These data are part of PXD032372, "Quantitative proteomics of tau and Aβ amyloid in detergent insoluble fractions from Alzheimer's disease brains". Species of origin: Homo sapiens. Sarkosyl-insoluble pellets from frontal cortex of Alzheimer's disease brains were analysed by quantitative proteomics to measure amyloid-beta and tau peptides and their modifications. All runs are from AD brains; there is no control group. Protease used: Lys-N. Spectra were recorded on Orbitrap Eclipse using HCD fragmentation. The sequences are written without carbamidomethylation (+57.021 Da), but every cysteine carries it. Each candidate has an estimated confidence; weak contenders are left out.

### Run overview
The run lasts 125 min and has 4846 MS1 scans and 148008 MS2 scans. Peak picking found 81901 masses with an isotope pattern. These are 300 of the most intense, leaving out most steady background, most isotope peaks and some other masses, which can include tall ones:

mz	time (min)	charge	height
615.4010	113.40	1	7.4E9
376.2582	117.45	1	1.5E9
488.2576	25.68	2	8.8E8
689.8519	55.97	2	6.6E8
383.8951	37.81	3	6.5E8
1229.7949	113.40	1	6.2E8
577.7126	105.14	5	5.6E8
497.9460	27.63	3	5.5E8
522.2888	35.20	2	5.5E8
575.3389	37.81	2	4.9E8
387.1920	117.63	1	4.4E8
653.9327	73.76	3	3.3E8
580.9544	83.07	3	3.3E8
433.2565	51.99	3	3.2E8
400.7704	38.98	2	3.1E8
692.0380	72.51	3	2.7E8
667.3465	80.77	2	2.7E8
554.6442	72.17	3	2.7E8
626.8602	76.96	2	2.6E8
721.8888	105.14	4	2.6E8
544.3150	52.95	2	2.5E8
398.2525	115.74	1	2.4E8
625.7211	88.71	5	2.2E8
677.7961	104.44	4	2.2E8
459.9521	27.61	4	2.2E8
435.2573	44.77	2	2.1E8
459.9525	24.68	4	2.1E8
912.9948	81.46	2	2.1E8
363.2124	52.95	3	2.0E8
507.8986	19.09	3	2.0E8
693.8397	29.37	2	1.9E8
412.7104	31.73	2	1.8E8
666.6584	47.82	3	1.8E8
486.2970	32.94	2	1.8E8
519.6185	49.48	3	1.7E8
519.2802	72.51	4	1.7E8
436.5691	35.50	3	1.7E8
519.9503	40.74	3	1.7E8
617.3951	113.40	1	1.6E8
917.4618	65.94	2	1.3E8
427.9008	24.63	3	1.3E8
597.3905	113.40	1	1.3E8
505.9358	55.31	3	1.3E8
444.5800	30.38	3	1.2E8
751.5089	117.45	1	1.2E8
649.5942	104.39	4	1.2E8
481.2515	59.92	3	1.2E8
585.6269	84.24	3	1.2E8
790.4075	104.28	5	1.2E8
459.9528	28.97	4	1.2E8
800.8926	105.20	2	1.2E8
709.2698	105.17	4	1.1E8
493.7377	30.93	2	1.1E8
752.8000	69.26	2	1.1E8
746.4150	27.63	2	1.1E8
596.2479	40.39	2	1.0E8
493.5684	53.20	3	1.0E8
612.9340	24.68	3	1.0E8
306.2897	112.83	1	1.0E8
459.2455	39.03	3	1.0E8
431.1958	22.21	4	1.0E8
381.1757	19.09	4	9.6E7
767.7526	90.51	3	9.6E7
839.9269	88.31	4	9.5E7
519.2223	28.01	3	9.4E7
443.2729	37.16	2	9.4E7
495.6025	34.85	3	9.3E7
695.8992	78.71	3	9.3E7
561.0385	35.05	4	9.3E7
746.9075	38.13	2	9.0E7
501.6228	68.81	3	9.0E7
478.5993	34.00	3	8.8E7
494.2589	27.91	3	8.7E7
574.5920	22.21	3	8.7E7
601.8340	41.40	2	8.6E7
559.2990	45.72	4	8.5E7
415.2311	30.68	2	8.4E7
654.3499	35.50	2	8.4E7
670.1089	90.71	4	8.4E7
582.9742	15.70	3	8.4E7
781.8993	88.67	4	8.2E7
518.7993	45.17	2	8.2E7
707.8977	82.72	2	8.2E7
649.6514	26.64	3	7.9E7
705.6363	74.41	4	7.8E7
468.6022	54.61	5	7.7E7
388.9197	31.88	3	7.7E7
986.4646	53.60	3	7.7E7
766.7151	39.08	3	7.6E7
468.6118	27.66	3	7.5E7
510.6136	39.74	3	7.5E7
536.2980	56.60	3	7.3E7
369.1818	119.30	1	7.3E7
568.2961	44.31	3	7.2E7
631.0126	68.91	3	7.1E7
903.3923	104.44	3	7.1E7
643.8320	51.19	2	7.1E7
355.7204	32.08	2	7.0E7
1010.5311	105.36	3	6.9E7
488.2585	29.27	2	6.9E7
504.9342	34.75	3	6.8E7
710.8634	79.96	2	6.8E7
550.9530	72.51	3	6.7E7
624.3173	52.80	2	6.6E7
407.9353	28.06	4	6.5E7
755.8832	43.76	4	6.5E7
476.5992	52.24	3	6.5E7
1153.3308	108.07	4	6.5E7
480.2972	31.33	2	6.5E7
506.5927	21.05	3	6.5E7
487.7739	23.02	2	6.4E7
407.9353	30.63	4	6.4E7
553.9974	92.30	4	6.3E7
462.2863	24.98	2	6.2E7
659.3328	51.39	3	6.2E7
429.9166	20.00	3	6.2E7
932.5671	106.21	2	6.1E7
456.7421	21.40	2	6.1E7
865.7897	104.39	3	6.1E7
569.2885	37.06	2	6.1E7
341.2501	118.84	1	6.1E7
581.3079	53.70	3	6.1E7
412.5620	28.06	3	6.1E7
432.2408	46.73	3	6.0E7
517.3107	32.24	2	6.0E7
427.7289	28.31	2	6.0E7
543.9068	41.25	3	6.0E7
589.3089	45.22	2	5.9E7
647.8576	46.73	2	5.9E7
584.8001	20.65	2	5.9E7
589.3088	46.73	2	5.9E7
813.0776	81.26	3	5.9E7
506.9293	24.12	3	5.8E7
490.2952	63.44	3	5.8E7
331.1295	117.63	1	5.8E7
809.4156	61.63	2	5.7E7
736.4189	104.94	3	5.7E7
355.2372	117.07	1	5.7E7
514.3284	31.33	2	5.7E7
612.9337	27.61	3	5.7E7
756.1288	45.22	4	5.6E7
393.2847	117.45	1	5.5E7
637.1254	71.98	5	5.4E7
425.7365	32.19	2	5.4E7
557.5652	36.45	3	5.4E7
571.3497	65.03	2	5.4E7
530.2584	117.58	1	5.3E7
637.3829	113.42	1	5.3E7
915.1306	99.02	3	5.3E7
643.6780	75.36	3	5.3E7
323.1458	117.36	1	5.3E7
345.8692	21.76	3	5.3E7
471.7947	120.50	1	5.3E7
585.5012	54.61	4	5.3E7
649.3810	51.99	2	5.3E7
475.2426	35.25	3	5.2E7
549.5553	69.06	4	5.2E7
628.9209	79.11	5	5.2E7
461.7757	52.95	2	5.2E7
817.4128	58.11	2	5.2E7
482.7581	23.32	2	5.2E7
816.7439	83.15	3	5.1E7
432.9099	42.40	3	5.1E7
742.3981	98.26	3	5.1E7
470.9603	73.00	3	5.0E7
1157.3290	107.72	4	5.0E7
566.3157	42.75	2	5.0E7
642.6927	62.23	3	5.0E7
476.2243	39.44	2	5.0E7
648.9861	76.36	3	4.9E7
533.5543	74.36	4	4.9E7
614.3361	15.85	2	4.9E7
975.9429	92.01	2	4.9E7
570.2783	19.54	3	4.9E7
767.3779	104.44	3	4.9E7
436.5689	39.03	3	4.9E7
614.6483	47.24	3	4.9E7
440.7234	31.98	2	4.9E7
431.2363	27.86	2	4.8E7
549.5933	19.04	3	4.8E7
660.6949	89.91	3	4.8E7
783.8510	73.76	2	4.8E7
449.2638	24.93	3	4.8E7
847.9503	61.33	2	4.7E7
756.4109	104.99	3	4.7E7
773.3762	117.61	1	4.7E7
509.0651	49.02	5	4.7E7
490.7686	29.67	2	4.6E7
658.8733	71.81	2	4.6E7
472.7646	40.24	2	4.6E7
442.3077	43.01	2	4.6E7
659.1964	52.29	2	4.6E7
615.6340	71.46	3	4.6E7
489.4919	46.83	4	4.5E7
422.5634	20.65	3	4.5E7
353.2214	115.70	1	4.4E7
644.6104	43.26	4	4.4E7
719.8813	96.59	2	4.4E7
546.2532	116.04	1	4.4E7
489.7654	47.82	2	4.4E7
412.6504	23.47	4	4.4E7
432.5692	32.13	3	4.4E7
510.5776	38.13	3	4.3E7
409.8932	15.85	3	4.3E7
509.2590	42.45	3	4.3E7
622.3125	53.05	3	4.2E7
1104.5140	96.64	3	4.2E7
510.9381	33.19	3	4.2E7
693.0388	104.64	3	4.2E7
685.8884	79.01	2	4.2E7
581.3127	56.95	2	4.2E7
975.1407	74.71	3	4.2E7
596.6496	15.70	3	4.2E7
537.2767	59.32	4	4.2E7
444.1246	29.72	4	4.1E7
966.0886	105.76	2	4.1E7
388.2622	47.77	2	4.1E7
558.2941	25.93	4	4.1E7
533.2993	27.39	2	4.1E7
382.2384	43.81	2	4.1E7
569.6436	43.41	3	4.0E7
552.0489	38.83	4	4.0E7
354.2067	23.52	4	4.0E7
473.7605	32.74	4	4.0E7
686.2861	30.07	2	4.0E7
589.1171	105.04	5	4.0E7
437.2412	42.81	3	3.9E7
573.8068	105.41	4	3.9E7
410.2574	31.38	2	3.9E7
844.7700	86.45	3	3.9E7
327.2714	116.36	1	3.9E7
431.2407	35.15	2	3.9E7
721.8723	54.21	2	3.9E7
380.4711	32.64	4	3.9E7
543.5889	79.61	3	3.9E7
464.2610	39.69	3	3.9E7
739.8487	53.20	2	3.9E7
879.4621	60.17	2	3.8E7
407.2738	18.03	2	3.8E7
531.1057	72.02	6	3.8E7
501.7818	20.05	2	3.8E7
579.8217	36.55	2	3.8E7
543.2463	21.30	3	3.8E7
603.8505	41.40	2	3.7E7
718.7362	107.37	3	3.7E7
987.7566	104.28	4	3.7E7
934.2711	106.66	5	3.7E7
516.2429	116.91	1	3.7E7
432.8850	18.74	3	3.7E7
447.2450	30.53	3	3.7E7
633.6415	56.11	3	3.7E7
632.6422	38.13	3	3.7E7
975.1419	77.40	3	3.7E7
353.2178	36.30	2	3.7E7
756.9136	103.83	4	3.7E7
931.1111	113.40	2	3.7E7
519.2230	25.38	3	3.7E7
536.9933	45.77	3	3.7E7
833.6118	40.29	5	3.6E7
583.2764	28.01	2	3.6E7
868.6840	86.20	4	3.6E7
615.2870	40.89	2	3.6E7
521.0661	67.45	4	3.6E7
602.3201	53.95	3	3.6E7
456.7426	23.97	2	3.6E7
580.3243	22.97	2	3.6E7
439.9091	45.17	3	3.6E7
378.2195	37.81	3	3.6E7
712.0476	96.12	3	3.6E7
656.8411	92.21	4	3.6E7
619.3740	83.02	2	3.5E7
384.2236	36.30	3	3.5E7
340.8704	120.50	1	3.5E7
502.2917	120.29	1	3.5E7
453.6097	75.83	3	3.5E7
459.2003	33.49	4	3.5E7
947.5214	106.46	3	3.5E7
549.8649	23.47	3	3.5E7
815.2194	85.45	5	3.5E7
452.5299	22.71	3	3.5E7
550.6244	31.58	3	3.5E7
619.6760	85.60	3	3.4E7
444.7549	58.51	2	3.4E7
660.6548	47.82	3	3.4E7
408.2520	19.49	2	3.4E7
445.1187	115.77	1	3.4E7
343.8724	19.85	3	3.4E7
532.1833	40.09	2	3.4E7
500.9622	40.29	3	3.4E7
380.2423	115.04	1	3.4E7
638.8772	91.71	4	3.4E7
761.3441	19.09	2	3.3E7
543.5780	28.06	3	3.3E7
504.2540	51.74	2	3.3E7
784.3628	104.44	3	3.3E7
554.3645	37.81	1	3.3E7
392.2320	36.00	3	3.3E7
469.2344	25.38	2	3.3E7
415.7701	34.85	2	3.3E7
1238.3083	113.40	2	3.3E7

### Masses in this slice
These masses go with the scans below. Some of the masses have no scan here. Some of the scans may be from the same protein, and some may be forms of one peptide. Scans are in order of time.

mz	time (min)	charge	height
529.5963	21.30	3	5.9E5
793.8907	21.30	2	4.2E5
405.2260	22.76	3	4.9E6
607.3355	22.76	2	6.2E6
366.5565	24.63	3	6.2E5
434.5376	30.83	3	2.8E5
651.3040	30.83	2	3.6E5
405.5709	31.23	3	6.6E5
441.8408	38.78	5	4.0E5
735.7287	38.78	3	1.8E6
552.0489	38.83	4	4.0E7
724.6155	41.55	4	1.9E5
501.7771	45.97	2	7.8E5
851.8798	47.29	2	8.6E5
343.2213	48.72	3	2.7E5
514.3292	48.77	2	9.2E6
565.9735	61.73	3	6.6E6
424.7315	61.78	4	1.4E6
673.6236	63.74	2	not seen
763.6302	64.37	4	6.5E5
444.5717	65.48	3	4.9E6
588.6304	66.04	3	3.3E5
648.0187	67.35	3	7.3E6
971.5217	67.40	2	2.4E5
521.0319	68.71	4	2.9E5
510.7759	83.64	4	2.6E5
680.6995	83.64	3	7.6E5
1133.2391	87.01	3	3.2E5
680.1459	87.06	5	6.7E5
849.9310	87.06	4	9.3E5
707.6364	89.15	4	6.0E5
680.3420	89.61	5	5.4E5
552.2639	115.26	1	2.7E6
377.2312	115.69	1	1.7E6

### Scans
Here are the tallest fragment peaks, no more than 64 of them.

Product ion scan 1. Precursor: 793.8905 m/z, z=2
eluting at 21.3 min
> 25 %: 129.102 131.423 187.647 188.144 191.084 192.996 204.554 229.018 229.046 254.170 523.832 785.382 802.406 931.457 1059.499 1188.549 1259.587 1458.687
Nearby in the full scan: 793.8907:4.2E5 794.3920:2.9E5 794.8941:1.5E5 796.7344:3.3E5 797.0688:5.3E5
Top candidate: KAQAEQEEQERLQ
Match probability: 99%
Could also be: none
Ions assigned: 785.382 [b7] | 802.406 [y6] | 931.457 [y7] | 1059.499 [y8] | 1188.549 [y9] | 1259.587 [y10] | 1458.687 [y12]

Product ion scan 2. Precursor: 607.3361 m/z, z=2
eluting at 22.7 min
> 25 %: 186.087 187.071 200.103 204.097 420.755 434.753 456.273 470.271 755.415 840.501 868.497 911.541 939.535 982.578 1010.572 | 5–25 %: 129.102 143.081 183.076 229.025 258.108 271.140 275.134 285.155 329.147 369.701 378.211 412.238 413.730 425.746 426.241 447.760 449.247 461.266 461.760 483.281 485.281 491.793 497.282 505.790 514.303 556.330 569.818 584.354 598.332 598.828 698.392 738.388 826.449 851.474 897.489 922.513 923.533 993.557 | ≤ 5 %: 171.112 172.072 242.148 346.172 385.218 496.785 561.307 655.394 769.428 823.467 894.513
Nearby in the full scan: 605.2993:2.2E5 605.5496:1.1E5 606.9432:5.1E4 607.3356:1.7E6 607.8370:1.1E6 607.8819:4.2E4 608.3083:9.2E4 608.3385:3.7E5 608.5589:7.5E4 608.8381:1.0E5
Top candidate: KRAEVNGLAAQG
Match probability: 99%
Could also be: none
Ions assigned: 143.081 [AA internal] | 171.112 [GL internal] | 172.072 [NG internal] | 186.087 [y2-H2O] | 187.071 [y2-NH3] | 200.103 [AQ internal] | 204.097 [y2] | 242.148 [GLA internal] | 258.108 [y3-NH3] | 271.140 [VNG internal] | 275.134 [y3] | 285.155 [NGL internal] | 329.147 [y4-NH3] | 346.172 [y4] | 369.701 [b7-NH3^2] | 378.211 [b7^2] | 425.746 [b8-H2O^2] | 426.241 [b8-NH3^2] | 434.753 [b8^2] | 461.266 [b9-H2O^2] | 461.760 [b9-NH3^2] | 470.271 [b9^2] | 485.281 [b4] | 496.785 [b10-H2O^2] | 505.790 [b10^2] | 561.307 [b11-NH3^2] | 569.818 [b11^2] | 584.354 [b5] | 598.332 [prec-H2O^2] | 698.392 [b6] | 738.388 [b7-NH3] | 755.415 [b7] | 840.501 [a8] | 851.474 [b8-NH3] | 868.497 [b8] | 911.541 [a9] | 922.513 [b9-NH3] | 939.535 [b9] | 982.578 [a10] | 1010.572 [b10]

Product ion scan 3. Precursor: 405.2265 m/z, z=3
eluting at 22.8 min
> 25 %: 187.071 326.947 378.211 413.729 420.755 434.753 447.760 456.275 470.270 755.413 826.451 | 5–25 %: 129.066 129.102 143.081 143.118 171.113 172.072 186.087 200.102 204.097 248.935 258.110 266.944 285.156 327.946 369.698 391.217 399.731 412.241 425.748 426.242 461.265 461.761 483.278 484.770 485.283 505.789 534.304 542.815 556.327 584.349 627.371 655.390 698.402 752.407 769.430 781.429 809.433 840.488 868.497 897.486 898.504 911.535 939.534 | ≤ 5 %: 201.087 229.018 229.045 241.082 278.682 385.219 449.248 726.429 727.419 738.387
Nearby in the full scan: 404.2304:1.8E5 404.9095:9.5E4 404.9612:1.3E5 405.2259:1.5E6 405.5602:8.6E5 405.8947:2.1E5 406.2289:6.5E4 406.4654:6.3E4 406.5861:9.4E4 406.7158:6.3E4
The same neutral mass as scan 2, at another charge and at about the same time. The peaks in common include scan 2's b7, b7^2, b8, b8^2, b9, b9^2, b10^2 and y2.
Top candidate: KRAEVNGLAAQG
Match probability: 99%
Could also be: none
Ions assigned: 143.081 [AA internal] | 143.118 [GL-CO internal] | 171.113 [GL internal] | 172.072 [NG internal] | 186.087 [y2-H2O] | 187.071 [y2-NH3] | 200.102 [AQ internal] | 201.087 [AE internal] | 204.097 [y2] | 258.110 [y3-NH3] | 285.156 [NGL internal] | 369.698 [b7-NH3^2] | 378.211 [b7^2] | 425.748 [b8-H2O^2] | 426.242 [b8-NH3^2] | 434.753 [b8^2] | 461.265 [b9-H2O^2] | 461.761 [b9-NH3^2] | 470.270 [b9^2] | 485.283 [b4] | 505.789 [b10^2] | 584.349 [b5] | 727.419 [a7] | 738.387 [b7-NH3] | 755.413 [b7] | 868.497 [b8] | 911.535 [a9] | 939.534 [b9]

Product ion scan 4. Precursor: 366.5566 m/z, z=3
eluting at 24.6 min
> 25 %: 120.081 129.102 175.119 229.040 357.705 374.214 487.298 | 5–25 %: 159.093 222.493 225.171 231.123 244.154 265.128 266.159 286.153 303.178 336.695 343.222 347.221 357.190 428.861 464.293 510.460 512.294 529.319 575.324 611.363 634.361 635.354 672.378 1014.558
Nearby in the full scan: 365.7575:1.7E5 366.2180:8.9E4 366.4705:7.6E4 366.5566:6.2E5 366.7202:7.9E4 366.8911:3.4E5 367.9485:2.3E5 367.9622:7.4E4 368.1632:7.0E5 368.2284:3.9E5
Top candidate: KHVVFIAQR
Match probability: 99%
Could also be: none
Ions assigned: 120.081 [imm(F)] | 175.119 [y1] | 244.154 [y4^2] | 266.159 [b2] | 286.153 [y2-NH3] | 303.178 [y2] | 347.221 [b3-H2O] | 357.190 [y3-NH3] | 374.214 [y3] | 464.293 [b4] | 487.298 [y4] | 611.363 [b5] | 634.361 [y5]

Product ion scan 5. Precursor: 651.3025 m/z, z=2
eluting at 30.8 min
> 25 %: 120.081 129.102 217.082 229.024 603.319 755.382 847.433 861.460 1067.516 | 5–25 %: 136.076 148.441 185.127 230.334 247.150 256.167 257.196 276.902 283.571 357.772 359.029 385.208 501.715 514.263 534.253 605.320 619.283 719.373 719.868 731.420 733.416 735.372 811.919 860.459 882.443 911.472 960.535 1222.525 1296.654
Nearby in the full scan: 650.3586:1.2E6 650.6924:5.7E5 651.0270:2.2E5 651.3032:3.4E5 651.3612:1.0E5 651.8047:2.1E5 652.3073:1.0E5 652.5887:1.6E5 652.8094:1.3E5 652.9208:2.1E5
Top candidate: KKFSEDFGQES
Match probability: 90%
Could also be: none
Ions assigned: 120.081 [imm(F)] | 217.082 [y2-H2O] | 257.196 [b2] | 534.253 [b9^2] | 603.319 [b5-NH3] | 735.372 [b6] | 882.443 [b7] | 1067.516 [b9]

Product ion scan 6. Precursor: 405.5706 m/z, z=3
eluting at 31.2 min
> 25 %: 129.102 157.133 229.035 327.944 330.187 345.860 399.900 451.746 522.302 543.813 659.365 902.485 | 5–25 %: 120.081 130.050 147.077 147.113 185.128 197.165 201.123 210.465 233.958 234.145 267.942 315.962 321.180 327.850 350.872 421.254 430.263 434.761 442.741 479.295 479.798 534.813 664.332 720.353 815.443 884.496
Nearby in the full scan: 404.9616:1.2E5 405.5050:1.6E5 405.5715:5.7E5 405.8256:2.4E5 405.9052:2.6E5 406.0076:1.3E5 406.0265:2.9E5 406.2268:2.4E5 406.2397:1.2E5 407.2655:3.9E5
Top candidate: KAISGVHTVRF
Match probability: 99%
Could also be: none
Ions assigned: 120.081 [imm(F)] | 321.180 [y5-H2O^2] | 330.187 [y5^2] | 399.900 [prec-NH3^3] | 421.254 [y3] | 442.741 [y8-H2O^2] | 451.746 [y8^2] | 522.302 [y4] | 543.813 [y10^2] | 659.365 [y5] | 815.443 [y7] | 902.485 [y8]

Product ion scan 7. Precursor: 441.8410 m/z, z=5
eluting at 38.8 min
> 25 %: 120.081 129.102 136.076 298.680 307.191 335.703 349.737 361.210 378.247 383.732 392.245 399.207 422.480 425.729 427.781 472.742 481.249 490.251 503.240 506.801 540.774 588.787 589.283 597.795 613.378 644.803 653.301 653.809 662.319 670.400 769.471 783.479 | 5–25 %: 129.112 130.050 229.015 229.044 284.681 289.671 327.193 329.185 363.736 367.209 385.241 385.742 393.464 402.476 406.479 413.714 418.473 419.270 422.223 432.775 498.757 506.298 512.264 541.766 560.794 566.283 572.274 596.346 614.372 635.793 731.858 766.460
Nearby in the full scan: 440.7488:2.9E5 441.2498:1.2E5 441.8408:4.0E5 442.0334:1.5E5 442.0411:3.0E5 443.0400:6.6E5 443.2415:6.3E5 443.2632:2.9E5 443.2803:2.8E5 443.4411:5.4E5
Top candidate: KRLSQIGVENTEENRRLY
Match probability: 99%
Could also be: none
Ions assigned: 129.112 [imm(R)] | 136.076 [imm(Y)] | 298.680 [b5-NH3^2] | 307.191 [b5^2] | 361.210 [y5^2] | 363.736 [b6^2] | 383.732 [b7-NH3^2] | 392.245 [b7^2] | 425.729 [y6^2] | 432.775 [b8-H2O^2] | 481.249 [y7-H2O^2] | 490.251 [y7^2] | 506.298 [b9^2] | 540.774 [y8^2] | 588.787 [y9-H2O^2] | 589.283 [y9-NH3^2] | 596.346 [b5-NH3] | 597.795 [y9^2] | 613.378 [b5] | 653.809 [y10-NH3^2] | 662.319 [y10^2] | 766.460 [b7-NH3] | 783.479 [b7]

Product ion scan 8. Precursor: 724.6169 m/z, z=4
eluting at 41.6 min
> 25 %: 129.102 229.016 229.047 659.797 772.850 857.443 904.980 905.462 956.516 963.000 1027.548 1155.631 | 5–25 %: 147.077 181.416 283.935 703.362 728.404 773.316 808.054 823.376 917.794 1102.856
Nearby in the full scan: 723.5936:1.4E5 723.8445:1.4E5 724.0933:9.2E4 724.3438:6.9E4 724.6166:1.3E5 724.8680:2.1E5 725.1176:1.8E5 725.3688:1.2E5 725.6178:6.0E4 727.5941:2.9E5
Top candidate: KQDSKEANAN[+0.9840]GSSPEPVKAVEARSPGLQ
Match probability: 80%
Could also be: KQDSKEAN[+0.9840]ANGSSPEPVKAVEARSPGLQ (5%)
Ions assigned (best match): 147.077 [y1] | 659.797 [b13^2] | 728.404 [y7] | 772.850 [b15^2] | 857.443 [y8] | 904.980 [y18^2] | 956.516 [y9] | 1027.548 [y10] | 1155.631 [y11]

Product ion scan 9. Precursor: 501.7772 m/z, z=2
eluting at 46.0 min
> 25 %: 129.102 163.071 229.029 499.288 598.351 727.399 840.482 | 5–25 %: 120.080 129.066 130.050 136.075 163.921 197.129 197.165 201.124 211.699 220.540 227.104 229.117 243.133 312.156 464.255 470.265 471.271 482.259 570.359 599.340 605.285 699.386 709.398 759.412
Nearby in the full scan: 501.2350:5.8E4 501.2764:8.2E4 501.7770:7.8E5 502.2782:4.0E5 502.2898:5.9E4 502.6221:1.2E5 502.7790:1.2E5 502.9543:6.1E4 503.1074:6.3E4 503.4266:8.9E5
Top candidate: KELQVELSG
Match probability: 99%
Could also be: none
Ions assigned: 163.071 [y2] | 201.124 [LS internal] | 229.117 [VE internal] | 243.133 [EL internal] | 464.255 [b8^2] | 482.259 [b4-NH3] | 499.288 [b4] | 570.359 [a5] | 598.351 [b5] | 709.398 [b6-H2O] | 727.399 [b6] | 840.482 [b7]

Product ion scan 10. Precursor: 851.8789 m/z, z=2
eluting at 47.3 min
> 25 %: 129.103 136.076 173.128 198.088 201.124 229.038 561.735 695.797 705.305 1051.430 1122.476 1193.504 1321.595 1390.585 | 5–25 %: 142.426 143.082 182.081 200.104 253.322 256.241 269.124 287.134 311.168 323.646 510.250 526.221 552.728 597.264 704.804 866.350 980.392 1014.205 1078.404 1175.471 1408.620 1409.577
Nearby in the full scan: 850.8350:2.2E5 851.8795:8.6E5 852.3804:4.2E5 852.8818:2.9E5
Top candidate: KYEGSGEDGGAAAQSLY
Match probability: 90%
Could also be: none
Ions assigned: 136.076 [imm(Y)] | 143.082 [AA internal] | 173.128 [SL-CO internal] | 182.081 [y1] | 200.104 [AQ internal] | 201.124 [SL internal] | 269.124 [AQS-H2O internal] | 287.134 [AQS internal] | 510.250 [y4] | 526.221 [b11^2] | 552.728 [b12-H2O^2] | 561.735 [b12^2] | 597.264 [b13^2] | 695.797 [b15-H2O^2] | 704.804 [b15^2] | 705.305 [b15^2 13C] | 866.350 [b8] | 980.392 [b10] | 1051.430 [b11] | 1122.476 [b12] | 1193.504 [b13] | 1390.585 [b15-H2O] | 1408.620 [b15]

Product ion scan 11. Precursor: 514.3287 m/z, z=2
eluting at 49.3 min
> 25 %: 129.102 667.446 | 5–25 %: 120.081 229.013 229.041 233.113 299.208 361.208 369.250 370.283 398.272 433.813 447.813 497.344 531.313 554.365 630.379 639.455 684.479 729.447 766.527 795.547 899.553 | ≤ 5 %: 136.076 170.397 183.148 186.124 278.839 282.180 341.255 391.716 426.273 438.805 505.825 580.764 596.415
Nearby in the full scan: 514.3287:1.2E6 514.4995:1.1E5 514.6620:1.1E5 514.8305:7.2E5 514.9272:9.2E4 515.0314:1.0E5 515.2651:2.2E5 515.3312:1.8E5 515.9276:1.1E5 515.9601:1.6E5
Top candidate: KGIVVGIKVD
Match probability: 99%
Could also be: none
Ions assigned: 186.124 [b2] | 233.113 [y2] | 282.180 [b3-NH3] | 299.208 [b3] | 341.255 [IKV internal] | 361.208 [y3] | 369.250 [GIVV internal] | 370.283 [a4] | 398.272 [b4] | 438.805 [b9-H2O^2] | 447.813 [b9^2] | 497.344 [b5] | 531.313 [y5] | 554.365 [b6] | 630.379 [y6] | 639.455 [a7] | 667.446 [b7] | 729.447 [y7] | 795.547 [b8] | 899.553 [y9]

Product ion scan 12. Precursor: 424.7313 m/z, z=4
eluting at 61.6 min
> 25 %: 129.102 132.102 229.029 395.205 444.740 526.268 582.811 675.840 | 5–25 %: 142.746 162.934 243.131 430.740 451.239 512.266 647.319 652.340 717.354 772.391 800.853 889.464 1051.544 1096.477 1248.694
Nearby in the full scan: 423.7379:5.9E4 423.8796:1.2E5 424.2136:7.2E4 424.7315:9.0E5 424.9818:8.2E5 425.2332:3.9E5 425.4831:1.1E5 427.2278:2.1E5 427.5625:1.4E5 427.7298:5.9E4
Top candidate: KALSDHHVYLEGTLL
Match probability: 99%
Could also be: none
Ions assigned: 132.102 [y1] | 395.205 [b7^2] | 444.740 [b8^2] | 526.268 [b9^2] | 582.811 [b10^2] | 652.340 [b6] | 675.840 [b12^2] | 717.354 [b13-H2O^2] | 1051.544 [b9]

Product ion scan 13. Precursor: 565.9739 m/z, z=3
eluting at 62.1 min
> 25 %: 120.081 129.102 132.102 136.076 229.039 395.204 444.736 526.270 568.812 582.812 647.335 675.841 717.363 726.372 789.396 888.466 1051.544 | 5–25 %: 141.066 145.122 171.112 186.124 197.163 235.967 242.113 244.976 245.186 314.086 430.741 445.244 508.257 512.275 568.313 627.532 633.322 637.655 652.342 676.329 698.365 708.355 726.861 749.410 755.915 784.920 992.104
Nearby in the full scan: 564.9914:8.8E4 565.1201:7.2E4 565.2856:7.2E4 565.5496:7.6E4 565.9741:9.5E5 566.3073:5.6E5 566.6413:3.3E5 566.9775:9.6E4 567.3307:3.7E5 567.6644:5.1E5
The same neutral mass as scan 12, at another charge and at about the same time. The peaks in common include that scan's b6, b7^2, b8^2, b9, b9^2, b10^2, b12^2 and y1.
Top candidate: KALSDHHVYLEGTLL
Match probability: 99%
Could also be: none
Ions assigned: 132.102 [y1] | 136.076 [imm(Y)] | 245.186 [y2] | 395.204 [b7^2] | 444.736 [b8^2] | 526.270 [b9^2] | 582.812 [b10^2] | 647.335 [b11^2] | 652.342 [b6] | 675.841 [b12^2] | 717.363 [b13-H2O^2] | 726.372 [b13^2] | 789.396 [b7] | 888.466 [b8] | 1051.544 [b9]

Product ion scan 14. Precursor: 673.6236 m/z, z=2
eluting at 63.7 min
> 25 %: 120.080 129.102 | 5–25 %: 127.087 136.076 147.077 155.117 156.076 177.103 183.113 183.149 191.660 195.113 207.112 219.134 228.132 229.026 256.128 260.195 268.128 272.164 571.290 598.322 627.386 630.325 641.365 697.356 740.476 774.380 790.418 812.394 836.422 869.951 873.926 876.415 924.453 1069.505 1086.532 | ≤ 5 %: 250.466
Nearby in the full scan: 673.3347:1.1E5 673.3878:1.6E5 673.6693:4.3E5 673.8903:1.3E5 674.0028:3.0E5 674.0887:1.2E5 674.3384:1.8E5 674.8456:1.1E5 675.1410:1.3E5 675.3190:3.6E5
Top candidate: no peptide assigned

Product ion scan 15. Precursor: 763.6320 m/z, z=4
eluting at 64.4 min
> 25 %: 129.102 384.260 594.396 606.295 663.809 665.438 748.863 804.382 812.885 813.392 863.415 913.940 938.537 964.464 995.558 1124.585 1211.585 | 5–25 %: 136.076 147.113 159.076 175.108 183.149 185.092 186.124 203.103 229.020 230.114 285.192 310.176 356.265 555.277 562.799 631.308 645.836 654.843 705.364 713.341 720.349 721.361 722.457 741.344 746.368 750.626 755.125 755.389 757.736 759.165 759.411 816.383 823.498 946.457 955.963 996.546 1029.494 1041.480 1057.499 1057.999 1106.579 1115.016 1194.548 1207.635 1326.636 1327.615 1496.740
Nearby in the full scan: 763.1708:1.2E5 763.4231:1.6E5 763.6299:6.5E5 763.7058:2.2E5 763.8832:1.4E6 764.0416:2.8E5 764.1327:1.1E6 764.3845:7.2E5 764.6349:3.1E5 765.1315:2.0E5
Top candidate: KGVVPLAGTDGETTTQGLDGLSERCAQYK
Match probability: 99%
Could also be: none
Ions assigned: 129.102 [y1-H2O] | 136.076 [imm(Y)] | 147.113 [y1] | 159.076 [GT internal] | 175.108 [TT-CO internal] | 185.092 [TT-H2O internal] | 186.124 [b2] | 203.103 [TT internal] | 230.114 [TQ internal] | 285.192 [b3] | 310.176 [y2] | 356.265 [a4] | 384.260 [b4] | 555.277 [PLAGTD internal] | 562.799 [b12^2] | 594.396 [b6] | 606.295 [y10^2] | 654.843 [b14-H2O^2] | 663.809 [y11^2] | 665.438 [b7] | 705.364 [b15-H2O^2] | 720.349 [y12^2] | 722.457 [b8] | 748.863 [y13^2] | 804.382 [y14-NH3^2] | 812.885 [y14^2] | 813.392 [y14^2 13C] | 823.498 [b9] | 863.415 [y15^2] | 913.940 [y16^2] | 938.537 [b10] | 955.963 [y17-NH3^2] | 964.464 [y17^2] | 995.558 [b11] | 1041.480 [y8] | 1057.499 [y19^2] | 1057.999 [y19^2 13C] | 1106.579 [b12-H2O] | 1115.016 [y20^2] | 1124.585 [b12] | 1194.548 [y10-NH3] | 1207.635 [b13-H2O] | 1211.585 [y10] | 1496.740 [y13]

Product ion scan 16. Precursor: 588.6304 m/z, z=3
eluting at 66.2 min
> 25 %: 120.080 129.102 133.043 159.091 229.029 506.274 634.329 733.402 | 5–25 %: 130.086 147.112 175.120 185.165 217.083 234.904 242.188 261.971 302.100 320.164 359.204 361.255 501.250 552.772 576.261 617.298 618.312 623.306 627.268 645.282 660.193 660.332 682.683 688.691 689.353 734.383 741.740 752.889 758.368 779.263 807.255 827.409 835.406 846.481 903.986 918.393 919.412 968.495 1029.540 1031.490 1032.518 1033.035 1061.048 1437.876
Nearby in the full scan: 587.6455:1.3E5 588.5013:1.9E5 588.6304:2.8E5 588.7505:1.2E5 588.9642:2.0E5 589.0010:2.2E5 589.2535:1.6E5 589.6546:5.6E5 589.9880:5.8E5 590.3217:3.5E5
Top candidate: KQEDGSLCLVQFPSR
Match probability: 99%
Could also be: none
Ions assigned: 120.080 [b2-H2O^2] | 133.043 [imm(C(cam))] | 175.120 [y1] | 302.100 [EDG internal] | 359.204 [y3] | 501.250 [CLVQ internal] | 506.274 [y4] | 617.298 [y5-NH3] | 627.268 [b6-H2O] | 634.329 [y5] | 645.282 [b6] | 733.402 [y6] | 758.368 [b7] | 846.481 [y7] | 918.393 [b8] | 1031.490 [b9]

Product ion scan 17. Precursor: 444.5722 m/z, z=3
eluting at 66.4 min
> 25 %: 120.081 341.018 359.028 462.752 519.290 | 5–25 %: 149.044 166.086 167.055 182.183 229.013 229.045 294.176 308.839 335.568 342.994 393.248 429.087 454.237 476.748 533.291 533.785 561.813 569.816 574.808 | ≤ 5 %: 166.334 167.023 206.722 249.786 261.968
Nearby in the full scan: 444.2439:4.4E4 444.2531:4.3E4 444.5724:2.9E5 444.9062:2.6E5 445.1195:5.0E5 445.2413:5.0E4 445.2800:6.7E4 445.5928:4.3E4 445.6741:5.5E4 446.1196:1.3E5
Top candidate: none found

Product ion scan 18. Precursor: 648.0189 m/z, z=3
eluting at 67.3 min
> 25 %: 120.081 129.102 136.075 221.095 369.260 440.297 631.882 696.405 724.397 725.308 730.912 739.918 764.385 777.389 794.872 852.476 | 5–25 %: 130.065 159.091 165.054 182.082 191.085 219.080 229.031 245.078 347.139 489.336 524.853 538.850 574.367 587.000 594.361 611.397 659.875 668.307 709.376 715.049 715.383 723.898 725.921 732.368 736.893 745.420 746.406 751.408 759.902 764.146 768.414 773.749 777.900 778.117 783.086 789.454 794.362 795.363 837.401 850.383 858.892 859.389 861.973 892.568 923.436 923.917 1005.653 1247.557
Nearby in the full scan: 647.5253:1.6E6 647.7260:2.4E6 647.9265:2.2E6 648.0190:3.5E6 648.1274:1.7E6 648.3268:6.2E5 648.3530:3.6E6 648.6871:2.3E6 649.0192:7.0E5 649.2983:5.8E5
Top candidate: RIVAPGKGILAADESVGSMA
Match probability: 99%
Could also be: none
Ions assigned: 221.095 [y2] | 347.139 [y4-H2O] | 369.260 [b3] | 440.297 [b4] | 538.850 [b11^2] | 574.367 [b12^2] | 631.882 [b13^2] | 696.405 [b14^2] | 730.912 [b15-H2O^2] | 739.918 [b15^2] | 789.454 [b16^2] | 852.476 [b18-H2O^2] | 892.568 [b9] | 1005.653 [b10]

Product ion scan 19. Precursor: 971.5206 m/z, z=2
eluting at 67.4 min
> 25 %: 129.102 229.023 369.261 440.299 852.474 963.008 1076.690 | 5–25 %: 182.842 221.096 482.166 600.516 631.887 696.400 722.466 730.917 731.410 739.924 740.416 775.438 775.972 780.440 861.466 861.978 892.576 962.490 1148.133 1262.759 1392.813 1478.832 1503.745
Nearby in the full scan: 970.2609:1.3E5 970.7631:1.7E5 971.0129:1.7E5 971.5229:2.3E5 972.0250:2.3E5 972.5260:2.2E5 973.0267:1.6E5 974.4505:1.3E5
Same neutral mass as scan 18, at another charge and at about the same time. Recurring here: that scan's b3, b4, b9, b13^2, b14^2, b15^2 and y2.
Top candidate: RIVAPGKGILAADESVGSMA
Match probability: 90%
Could also be: none
Ions assigned: 221.096 [y2] | 369.261 [b3] | 440.299 [b4] | 631.887 [b13^2] | 696.400 [b14^2] | 722.466 [b7] | 730.917 [b15-H2O^2] | 731.410 [b15-NH3^2] | 739.924 [b15^2] | 780.440 [b16-H2O^2] | 852.474 [b18-H2O^2] | 892.576 [b9] | 963.008 [prec-NH3^2] | 1076.690 [b11] | 1262.759 [b13] | 1478.832 [b15]

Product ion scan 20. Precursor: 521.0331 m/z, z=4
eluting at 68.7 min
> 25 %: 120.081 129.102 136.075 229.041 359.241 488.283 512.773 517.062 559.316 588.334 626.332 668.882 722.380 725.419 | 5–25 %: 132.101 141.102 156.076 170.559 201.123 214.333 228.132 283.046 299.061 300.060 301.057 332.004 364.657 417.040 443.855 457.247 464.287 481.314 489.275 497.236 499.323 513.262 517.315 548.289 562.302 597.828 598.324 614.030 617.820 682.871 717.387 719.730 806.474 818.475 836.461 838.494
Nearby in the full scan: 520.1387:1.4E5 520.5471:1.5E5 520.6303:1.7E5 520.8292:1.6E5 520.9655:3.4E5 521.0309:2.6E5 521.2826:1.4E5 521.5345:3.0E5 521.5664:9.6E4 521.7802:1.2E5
Top candidate: KPNIRWNDVAGLEGAKEAL
Match probability: 90%
Could also be: none
Ions assigned: 132.101 [y1] | 228.132 [VAG internal] | 512.773 [b8^2] | 562.302 [b9^2] | 588.334 [y6] | 597.828 [b10^2] | 598.324 [b10^2 13C] | 617.820 [b11-NH3^2] | 626.332 [b11^2] | 682.871 [b12^2] | 717.387 [y7]

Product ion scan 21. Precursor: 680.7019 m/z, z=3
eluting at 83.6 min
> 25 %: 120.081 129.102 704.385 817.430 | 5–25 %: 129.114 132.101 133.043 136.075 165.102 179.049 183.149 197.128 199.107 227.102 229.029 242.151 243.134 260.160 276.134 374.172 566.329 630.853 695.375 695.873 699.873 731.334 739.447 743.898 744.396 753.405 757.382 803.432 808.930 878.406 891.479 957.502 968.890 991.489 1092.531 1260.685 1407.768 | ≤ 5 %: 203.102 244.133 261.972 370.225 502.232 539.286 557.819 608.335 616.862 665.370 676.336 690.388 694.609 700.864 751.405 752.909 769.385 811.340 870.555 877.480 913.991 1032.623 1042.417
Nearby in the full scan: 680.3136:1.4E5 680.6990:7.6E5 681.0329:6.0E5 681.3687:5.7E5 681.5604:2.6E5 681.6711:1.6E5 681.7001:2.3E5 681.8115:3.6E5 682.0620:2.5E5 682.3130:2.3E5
Top candidate: KKLTGKDVNFEFPEFQL
Match probability: 90%
Could also be: none
Ions assigned: 120.081 [imm(F)] | 129.102 [b2^2] | 132.101 [y1] | 199.107 [PE-CO internal] | 227.102 [PE internal] | 242.151 [y2-H2O] | 243.134 [y2-NH3] | 260.160 [y2] | 276.134 [FQ internal] | 374.172 [EFP internal] | 502.232 [PEFQ internal] | 557.819 [b10-NH3^2] | 566.329 [b10^2] | 630.853 [b11^2] | 695.375 [b12-H2O^2] | 695.873 [b12-NH3^2] | 704.385 [b12^2] | 743.898 [b13-H2O^2] | 744.396 [b13-NH3^2] | 752.909 [b13^2] | 753.405 [b13^2 13C] | 808.930 [b14-NH3^2] | 817.430 [b14^2] | 870.555 [b8] | 1260.685 [b11] | 1407.768 [b12]
Another precursor seems to contribute: KLVINGNPITIFQERDPS/3 at m/z 681.04, with 203.102 [y2] | 731.334 [y6] | 739.447 [b7] | 878.406 [y7] | 991.489 [y8] | 1092.531 [y9]

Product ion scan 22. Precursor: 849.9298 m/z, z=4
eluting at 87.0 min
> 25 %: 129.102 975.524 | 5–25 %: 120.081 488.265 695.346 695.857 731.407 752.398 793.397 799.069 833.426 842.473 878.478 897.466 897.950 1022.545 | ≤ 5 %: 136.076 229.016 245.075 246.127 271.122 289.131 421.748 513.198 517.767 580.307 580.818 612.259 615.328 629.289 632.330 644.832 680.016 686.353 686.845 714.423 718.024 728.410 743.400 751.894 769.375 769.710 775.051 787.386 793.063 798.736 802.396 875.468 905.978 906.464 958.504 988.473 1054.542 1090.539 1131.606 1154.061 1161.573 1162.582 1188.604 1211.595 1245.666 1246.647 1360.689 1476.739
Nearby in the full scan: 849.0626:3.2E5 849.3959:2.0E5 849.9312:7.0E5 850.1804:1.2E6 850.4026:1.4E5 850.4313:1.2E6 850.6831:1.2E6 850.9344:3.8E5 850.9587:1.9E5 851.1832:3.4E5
Top candidate: KCIGGVIFFHETLYQKDDNGVPFVRTIQD
Match probability: 99%
Could also be: none
Ions assigned: 120.081 [imm(F)] | 136.076 [imm(Y)] | 245.075 [y2-NH3] | 271.122 [b2-H2O] | 289.131 [b2] | 488.265 [y8^2] | 580.307 [b10^2] | 615.328 [b6] | 632.330 [y5] | 644.832 [b11^2] | 686.353 [b12-H2O^2] | 686.845 [b12-NH3^2] | 695.346 [b12^2] | 718.024 [b18^3] | 728.410 [b7] | 731.407 [y6] | 751.894 [b13^2] | 752.398 [b13^2 13C] | 775.051 [b20^3] | 793.397 [y14-H2O^2] | 802.396 [y14^2] | 833.426 [b14^2] | 875.468 [b8] | 878.478 [y7] | 897.466 [b15^2] | 958.504 [y8-NH3] | 975.524 [y8] | 1022.545 [b9] | 1131.606 [y10] | 1211.595 [b21^2] | 1245.666 [y11] | 1360.689 [y12]

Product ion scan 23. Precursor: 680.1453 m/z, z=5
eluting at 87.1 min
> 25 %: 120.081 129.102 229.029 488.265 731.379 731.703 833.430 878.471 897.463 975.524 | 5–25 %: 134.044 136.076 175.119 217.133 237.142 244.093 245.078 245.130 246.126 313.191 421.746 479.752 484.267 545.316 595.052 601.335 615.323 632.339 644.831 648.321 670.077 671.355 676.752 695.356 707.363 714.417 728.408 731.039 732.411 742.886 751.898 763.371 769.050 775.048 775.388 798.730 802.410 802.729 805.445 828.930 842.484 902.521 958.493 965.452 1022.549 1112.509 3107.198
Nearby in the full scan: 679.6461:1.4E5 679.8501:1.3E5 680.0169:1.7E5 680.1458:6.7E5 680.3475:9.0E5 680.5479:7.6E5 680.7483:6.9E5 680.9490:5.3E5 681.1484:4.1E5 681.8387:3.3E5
The same neutral mass as scan 22, in a different charge state and at about the same time. Recurring here: scan 22's b14^2, b15^2, b20^3, y5, y7, y8, y8^2 and y14^2.
Top candidate: KCIGGVIFFHETLYQKDDNGVPFVRTIQD
Match probability: 90%
Could also be: none
Ions assigned: 120.081 [imm(F)] | 134.044 [y1] | 136.076 [imm(Y)] | 217.133 [PF-CO internal] | 244.093 [y2-H2O] | 245.078 [y2-NH3] | 245.130 [PF internal] | 479.752 [y8-NH3^2] | 488.265 [y8^2] | 615.323 [b6] | 632.339 [y5] | 644.831 [b11^2] | 676.752 [prec-NH3^5] | 695.356 [b12^2] | 728.408 [b7] | 742.886 [b13-H2O^2] | 751.898 [b13^2] | 775.048 [b20^3] | 775.388 [b20^3 13C] | 802.410 [y14^2] | 833.430 [b14^2] | 878.471 [y7] | 897.463 [b15^2] | 958.493 [y8-NH3] | 975.524 [y8] | 1022.549 [b9]

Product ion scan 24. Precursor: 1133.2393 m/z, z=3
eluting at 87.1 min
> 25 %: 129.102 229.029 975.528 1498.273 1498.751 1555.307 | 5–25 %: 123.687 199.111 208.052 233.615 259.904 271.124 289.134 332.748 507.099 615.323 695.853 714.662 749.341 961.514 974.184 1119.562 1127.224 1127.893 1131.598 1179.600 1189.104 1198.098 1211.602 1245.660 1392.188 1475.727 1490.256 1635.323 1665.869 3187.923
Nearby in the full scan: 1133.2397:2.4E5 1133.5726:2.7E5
Top candidate: KCIGGVIFFHETLYQKDDNGVPFVRTIQD at M+1
Match probability: 90%
Could also be: none
Ions assigned: 271.124 [b2-H2O] | 289.134 [b2] | 615.323 [b6] | 961.514 [b16^2] | 975.528 [y8] | 1119.562 [y19^2] | 1127.224 [prec-NH3^3] | 1131.598 [y10] | 1211.602 [b21^2] | 1245.660 [y11] | 1475.727 [y13] | 1498.273 [y26^2] | 1665.869 [b14]

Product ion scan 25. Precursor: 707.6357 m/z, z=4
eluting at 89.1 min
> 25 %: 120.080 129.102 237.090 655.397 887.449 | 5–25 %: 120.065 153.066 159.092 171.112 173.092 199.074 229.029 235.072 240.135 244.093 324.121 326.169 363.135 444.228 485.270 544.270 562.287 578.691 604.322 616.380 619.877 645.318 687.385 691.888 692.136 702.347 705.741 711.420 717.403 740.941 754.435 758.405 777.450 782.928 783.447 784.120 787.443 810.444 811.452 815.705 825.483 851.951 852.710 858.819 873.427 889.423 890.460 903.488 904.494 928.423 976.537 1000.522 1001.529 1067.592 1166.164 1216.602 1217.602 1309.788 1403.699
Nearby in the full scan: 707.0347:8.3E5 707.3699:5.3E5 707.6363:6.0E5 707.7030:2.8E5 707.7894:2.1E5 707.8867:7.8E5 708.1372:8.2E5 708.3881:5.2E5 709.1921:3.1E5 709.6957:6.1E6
Top candidate: KELSDIALRIVAPGKGILAADESVGSM[+15.9949]A
Match probability: 90%
Could also be: none
Ions assigned: 173.092 [y2-CH4SO] | 237.090 [y2] | 240.135 [b2-H2O] | 324.121 [y3] | 363.135 [y4-H2O] | 619.877 [b11^2] | 655.397 [b12^2] | 702.347 [y15-H2O^2] | 711.420 [b21^3] | 754.435 [b22^3] | 783.447 [b23^3] | 1166.164 [b23-NH3^2] | 1309.788 [b12] | 1403.699 [y15-H2O]

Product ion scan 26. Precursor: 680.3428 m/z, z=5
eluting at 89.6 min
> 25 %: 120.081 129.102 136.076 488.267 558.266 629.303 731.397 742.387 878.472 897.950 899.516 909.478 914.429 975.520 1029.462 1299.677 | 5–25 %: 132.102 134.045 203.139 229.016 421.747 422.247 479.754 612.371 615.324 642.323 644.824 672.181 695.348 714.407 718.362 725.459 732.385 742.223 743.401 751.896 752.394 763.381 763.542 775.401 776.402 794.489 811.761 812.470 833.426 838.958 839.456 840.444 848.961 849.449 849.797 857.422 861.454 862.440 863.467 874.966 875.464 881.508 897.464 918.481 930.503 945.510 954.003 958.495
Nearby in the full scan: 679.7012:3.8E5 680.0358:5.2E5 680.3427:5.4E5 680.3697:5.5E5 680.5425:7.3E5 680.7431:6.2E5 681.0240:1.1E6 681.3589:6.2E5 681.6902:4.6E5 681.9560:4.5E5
Against scan 23, the neutral mass is about 0.99 Da heavier. Recurring here: scan 23's b12^2, b13^2, b14^2, b15^2, y1, y7, y8 and y8^2.
Top candidate: KCIGGVIFFHETLYQKDDN[+0.9840]GVPFVRTIQD
Match probability: 80%
Could also be: KCIGGVIFFHETLYQ[+0.9840]KDDNGVPFVRTIQD (5%)
Ions assigned (best match): 120.081 [imm(F)] | 134.045 [y1] | 136.076 [imm(Y)] | 479.754 [y8-NH3^2] | 488.267 [y8^2] | 615.324 [b6] | 644.824 [b11^2] | 695.348 [b12^2] | 731.397 [y6] | 751.896 [b13^2] | 752.394 [b13^2 13C] | 833.426 [b14^2] | 861.454 [y7-NH3] | 875.464 [b8] | 878.472 [y7] | 897.464 [b15^2] | 958.495 [y8-NH3] | 975.520 [y8]

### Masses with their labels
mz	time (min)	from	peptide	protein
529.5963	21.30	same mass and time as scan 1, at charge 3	KAQAEQEEQERLQ	MAP7D1
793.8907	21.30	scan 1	KAQAEQEEQERLQ	MAP7D1
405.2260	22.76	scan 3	KRAEVNGLAAQG	ALDOC
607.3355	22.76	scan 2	KRAEVNGLAAQG	ALDOC
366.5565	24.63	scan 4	KHVVFIAQR	RPS7
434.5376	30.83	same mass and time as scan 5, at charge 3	KKFSEDFGQES	VPS4A
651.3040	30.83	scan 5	KKFSEDFGQES	VPS4A
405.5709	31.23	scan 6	KAISGVHTVRF	EIF2S3B (or a close relative)
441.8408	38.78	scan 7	KRLSQIGVENTEENRRLY	ALDOC
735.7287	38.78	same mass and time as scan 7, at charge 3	KRLSQIGVENTEENRRLY	ALDOC
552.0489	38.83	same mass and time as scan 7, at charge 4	KRLSQIGVENTEENRRLY	ALDOC
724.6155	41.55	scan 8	KQDSKEANAN[+0.9840]GSSPEPVKAVEARSPGLQ (uncertain)	MAP7D1
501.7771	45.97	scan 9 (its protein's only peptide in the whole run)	KELQVELSG	STMN2 (rests on one peptide)
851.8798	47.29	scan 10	KYEGSGEDGGAAAQSLY	ALDOC
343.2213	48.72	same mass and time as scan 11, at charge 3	KGIVVGIKVD	ALDOC
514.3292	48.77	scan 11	KGIVVGIKVD	ALDOC
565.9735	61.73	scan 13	KALSDHHVYLEGTLL	ALDOC
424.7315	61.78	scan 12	KALSDHHVYLEGTLL	ALDOC
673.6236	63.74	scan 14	no label	-
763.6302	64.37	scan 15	KGVVPLAGTDGETTTQGLDGLSERCAQYK	ALDOC
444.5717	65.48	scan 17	no label	-
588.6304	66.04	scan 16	KQEDGSLCLVQFPSR	SRP19
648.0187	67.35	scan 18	RIVAPGKGILAADESVGSMA	ALDOC
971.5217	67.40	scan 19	RIVAPGKGILAADESVGSMA	ALDOC
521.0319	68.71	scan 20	KPNIRWNDVAGLEGAKEAL	VPS4A
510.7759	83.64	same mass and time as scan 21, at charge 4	KKLTGKDVNFEFPEFQL	RPS7
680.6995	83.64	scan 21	KKLTGKDVNFEFPEFQL	RPS7
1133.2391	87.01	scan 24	KCIGGVIFFHETLYQKDDNGVPFVRTIQD at M+1	ALDOC
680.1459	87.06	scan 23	KCIGGVIFFHETLYQKDDNGVPFVRTIQD	ALDOC
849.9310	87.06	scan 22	KCIGGVIFFHETLYQKDDNGVPFVRTIQD	ALDOC
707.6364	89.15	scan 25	KELSDIALRIVAPGKGILAADESVGSM[+15.9949]A	ALDOC
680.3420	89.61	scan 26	KCIGGVIFFHETLYQKDDN[+0.9840]GVPFVRTIQD (site uncertain)	ALDOC
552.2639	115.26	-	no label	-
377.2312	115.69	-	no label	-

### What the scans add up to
- Scans 1 and 8: 2 peptides of MAP7 domain-containing protein 1 (MAP7D1, Q3KQU3). These scans cover residues 661-673 and 730-757 of its 841 residues.
- Scans 2, 3, 7, 10, 11, 12, 13, 15, 18, 19, 22, 23, 24, 25 and 26: 9 peptides of Fructose-bisphosphate aldolase C (ALDOC, P09972). These scans cover residues 14-59, 72-139, 215-229 and 330-358 of its 364 residues.
- Scans 4 and 21: 2 peptides of Small ribosomal subunit protein eS7 (RPS7, P62081). These scans cover residues 90-98 and 178-194 of its 194 residues.
- Scans 5 and 20: 2 peptides of Vacuolar protein sorting-associated protein 4A (VPS4A, Q9UN37). These scans cover residues 121-139 and 427-437 of its 437 residues.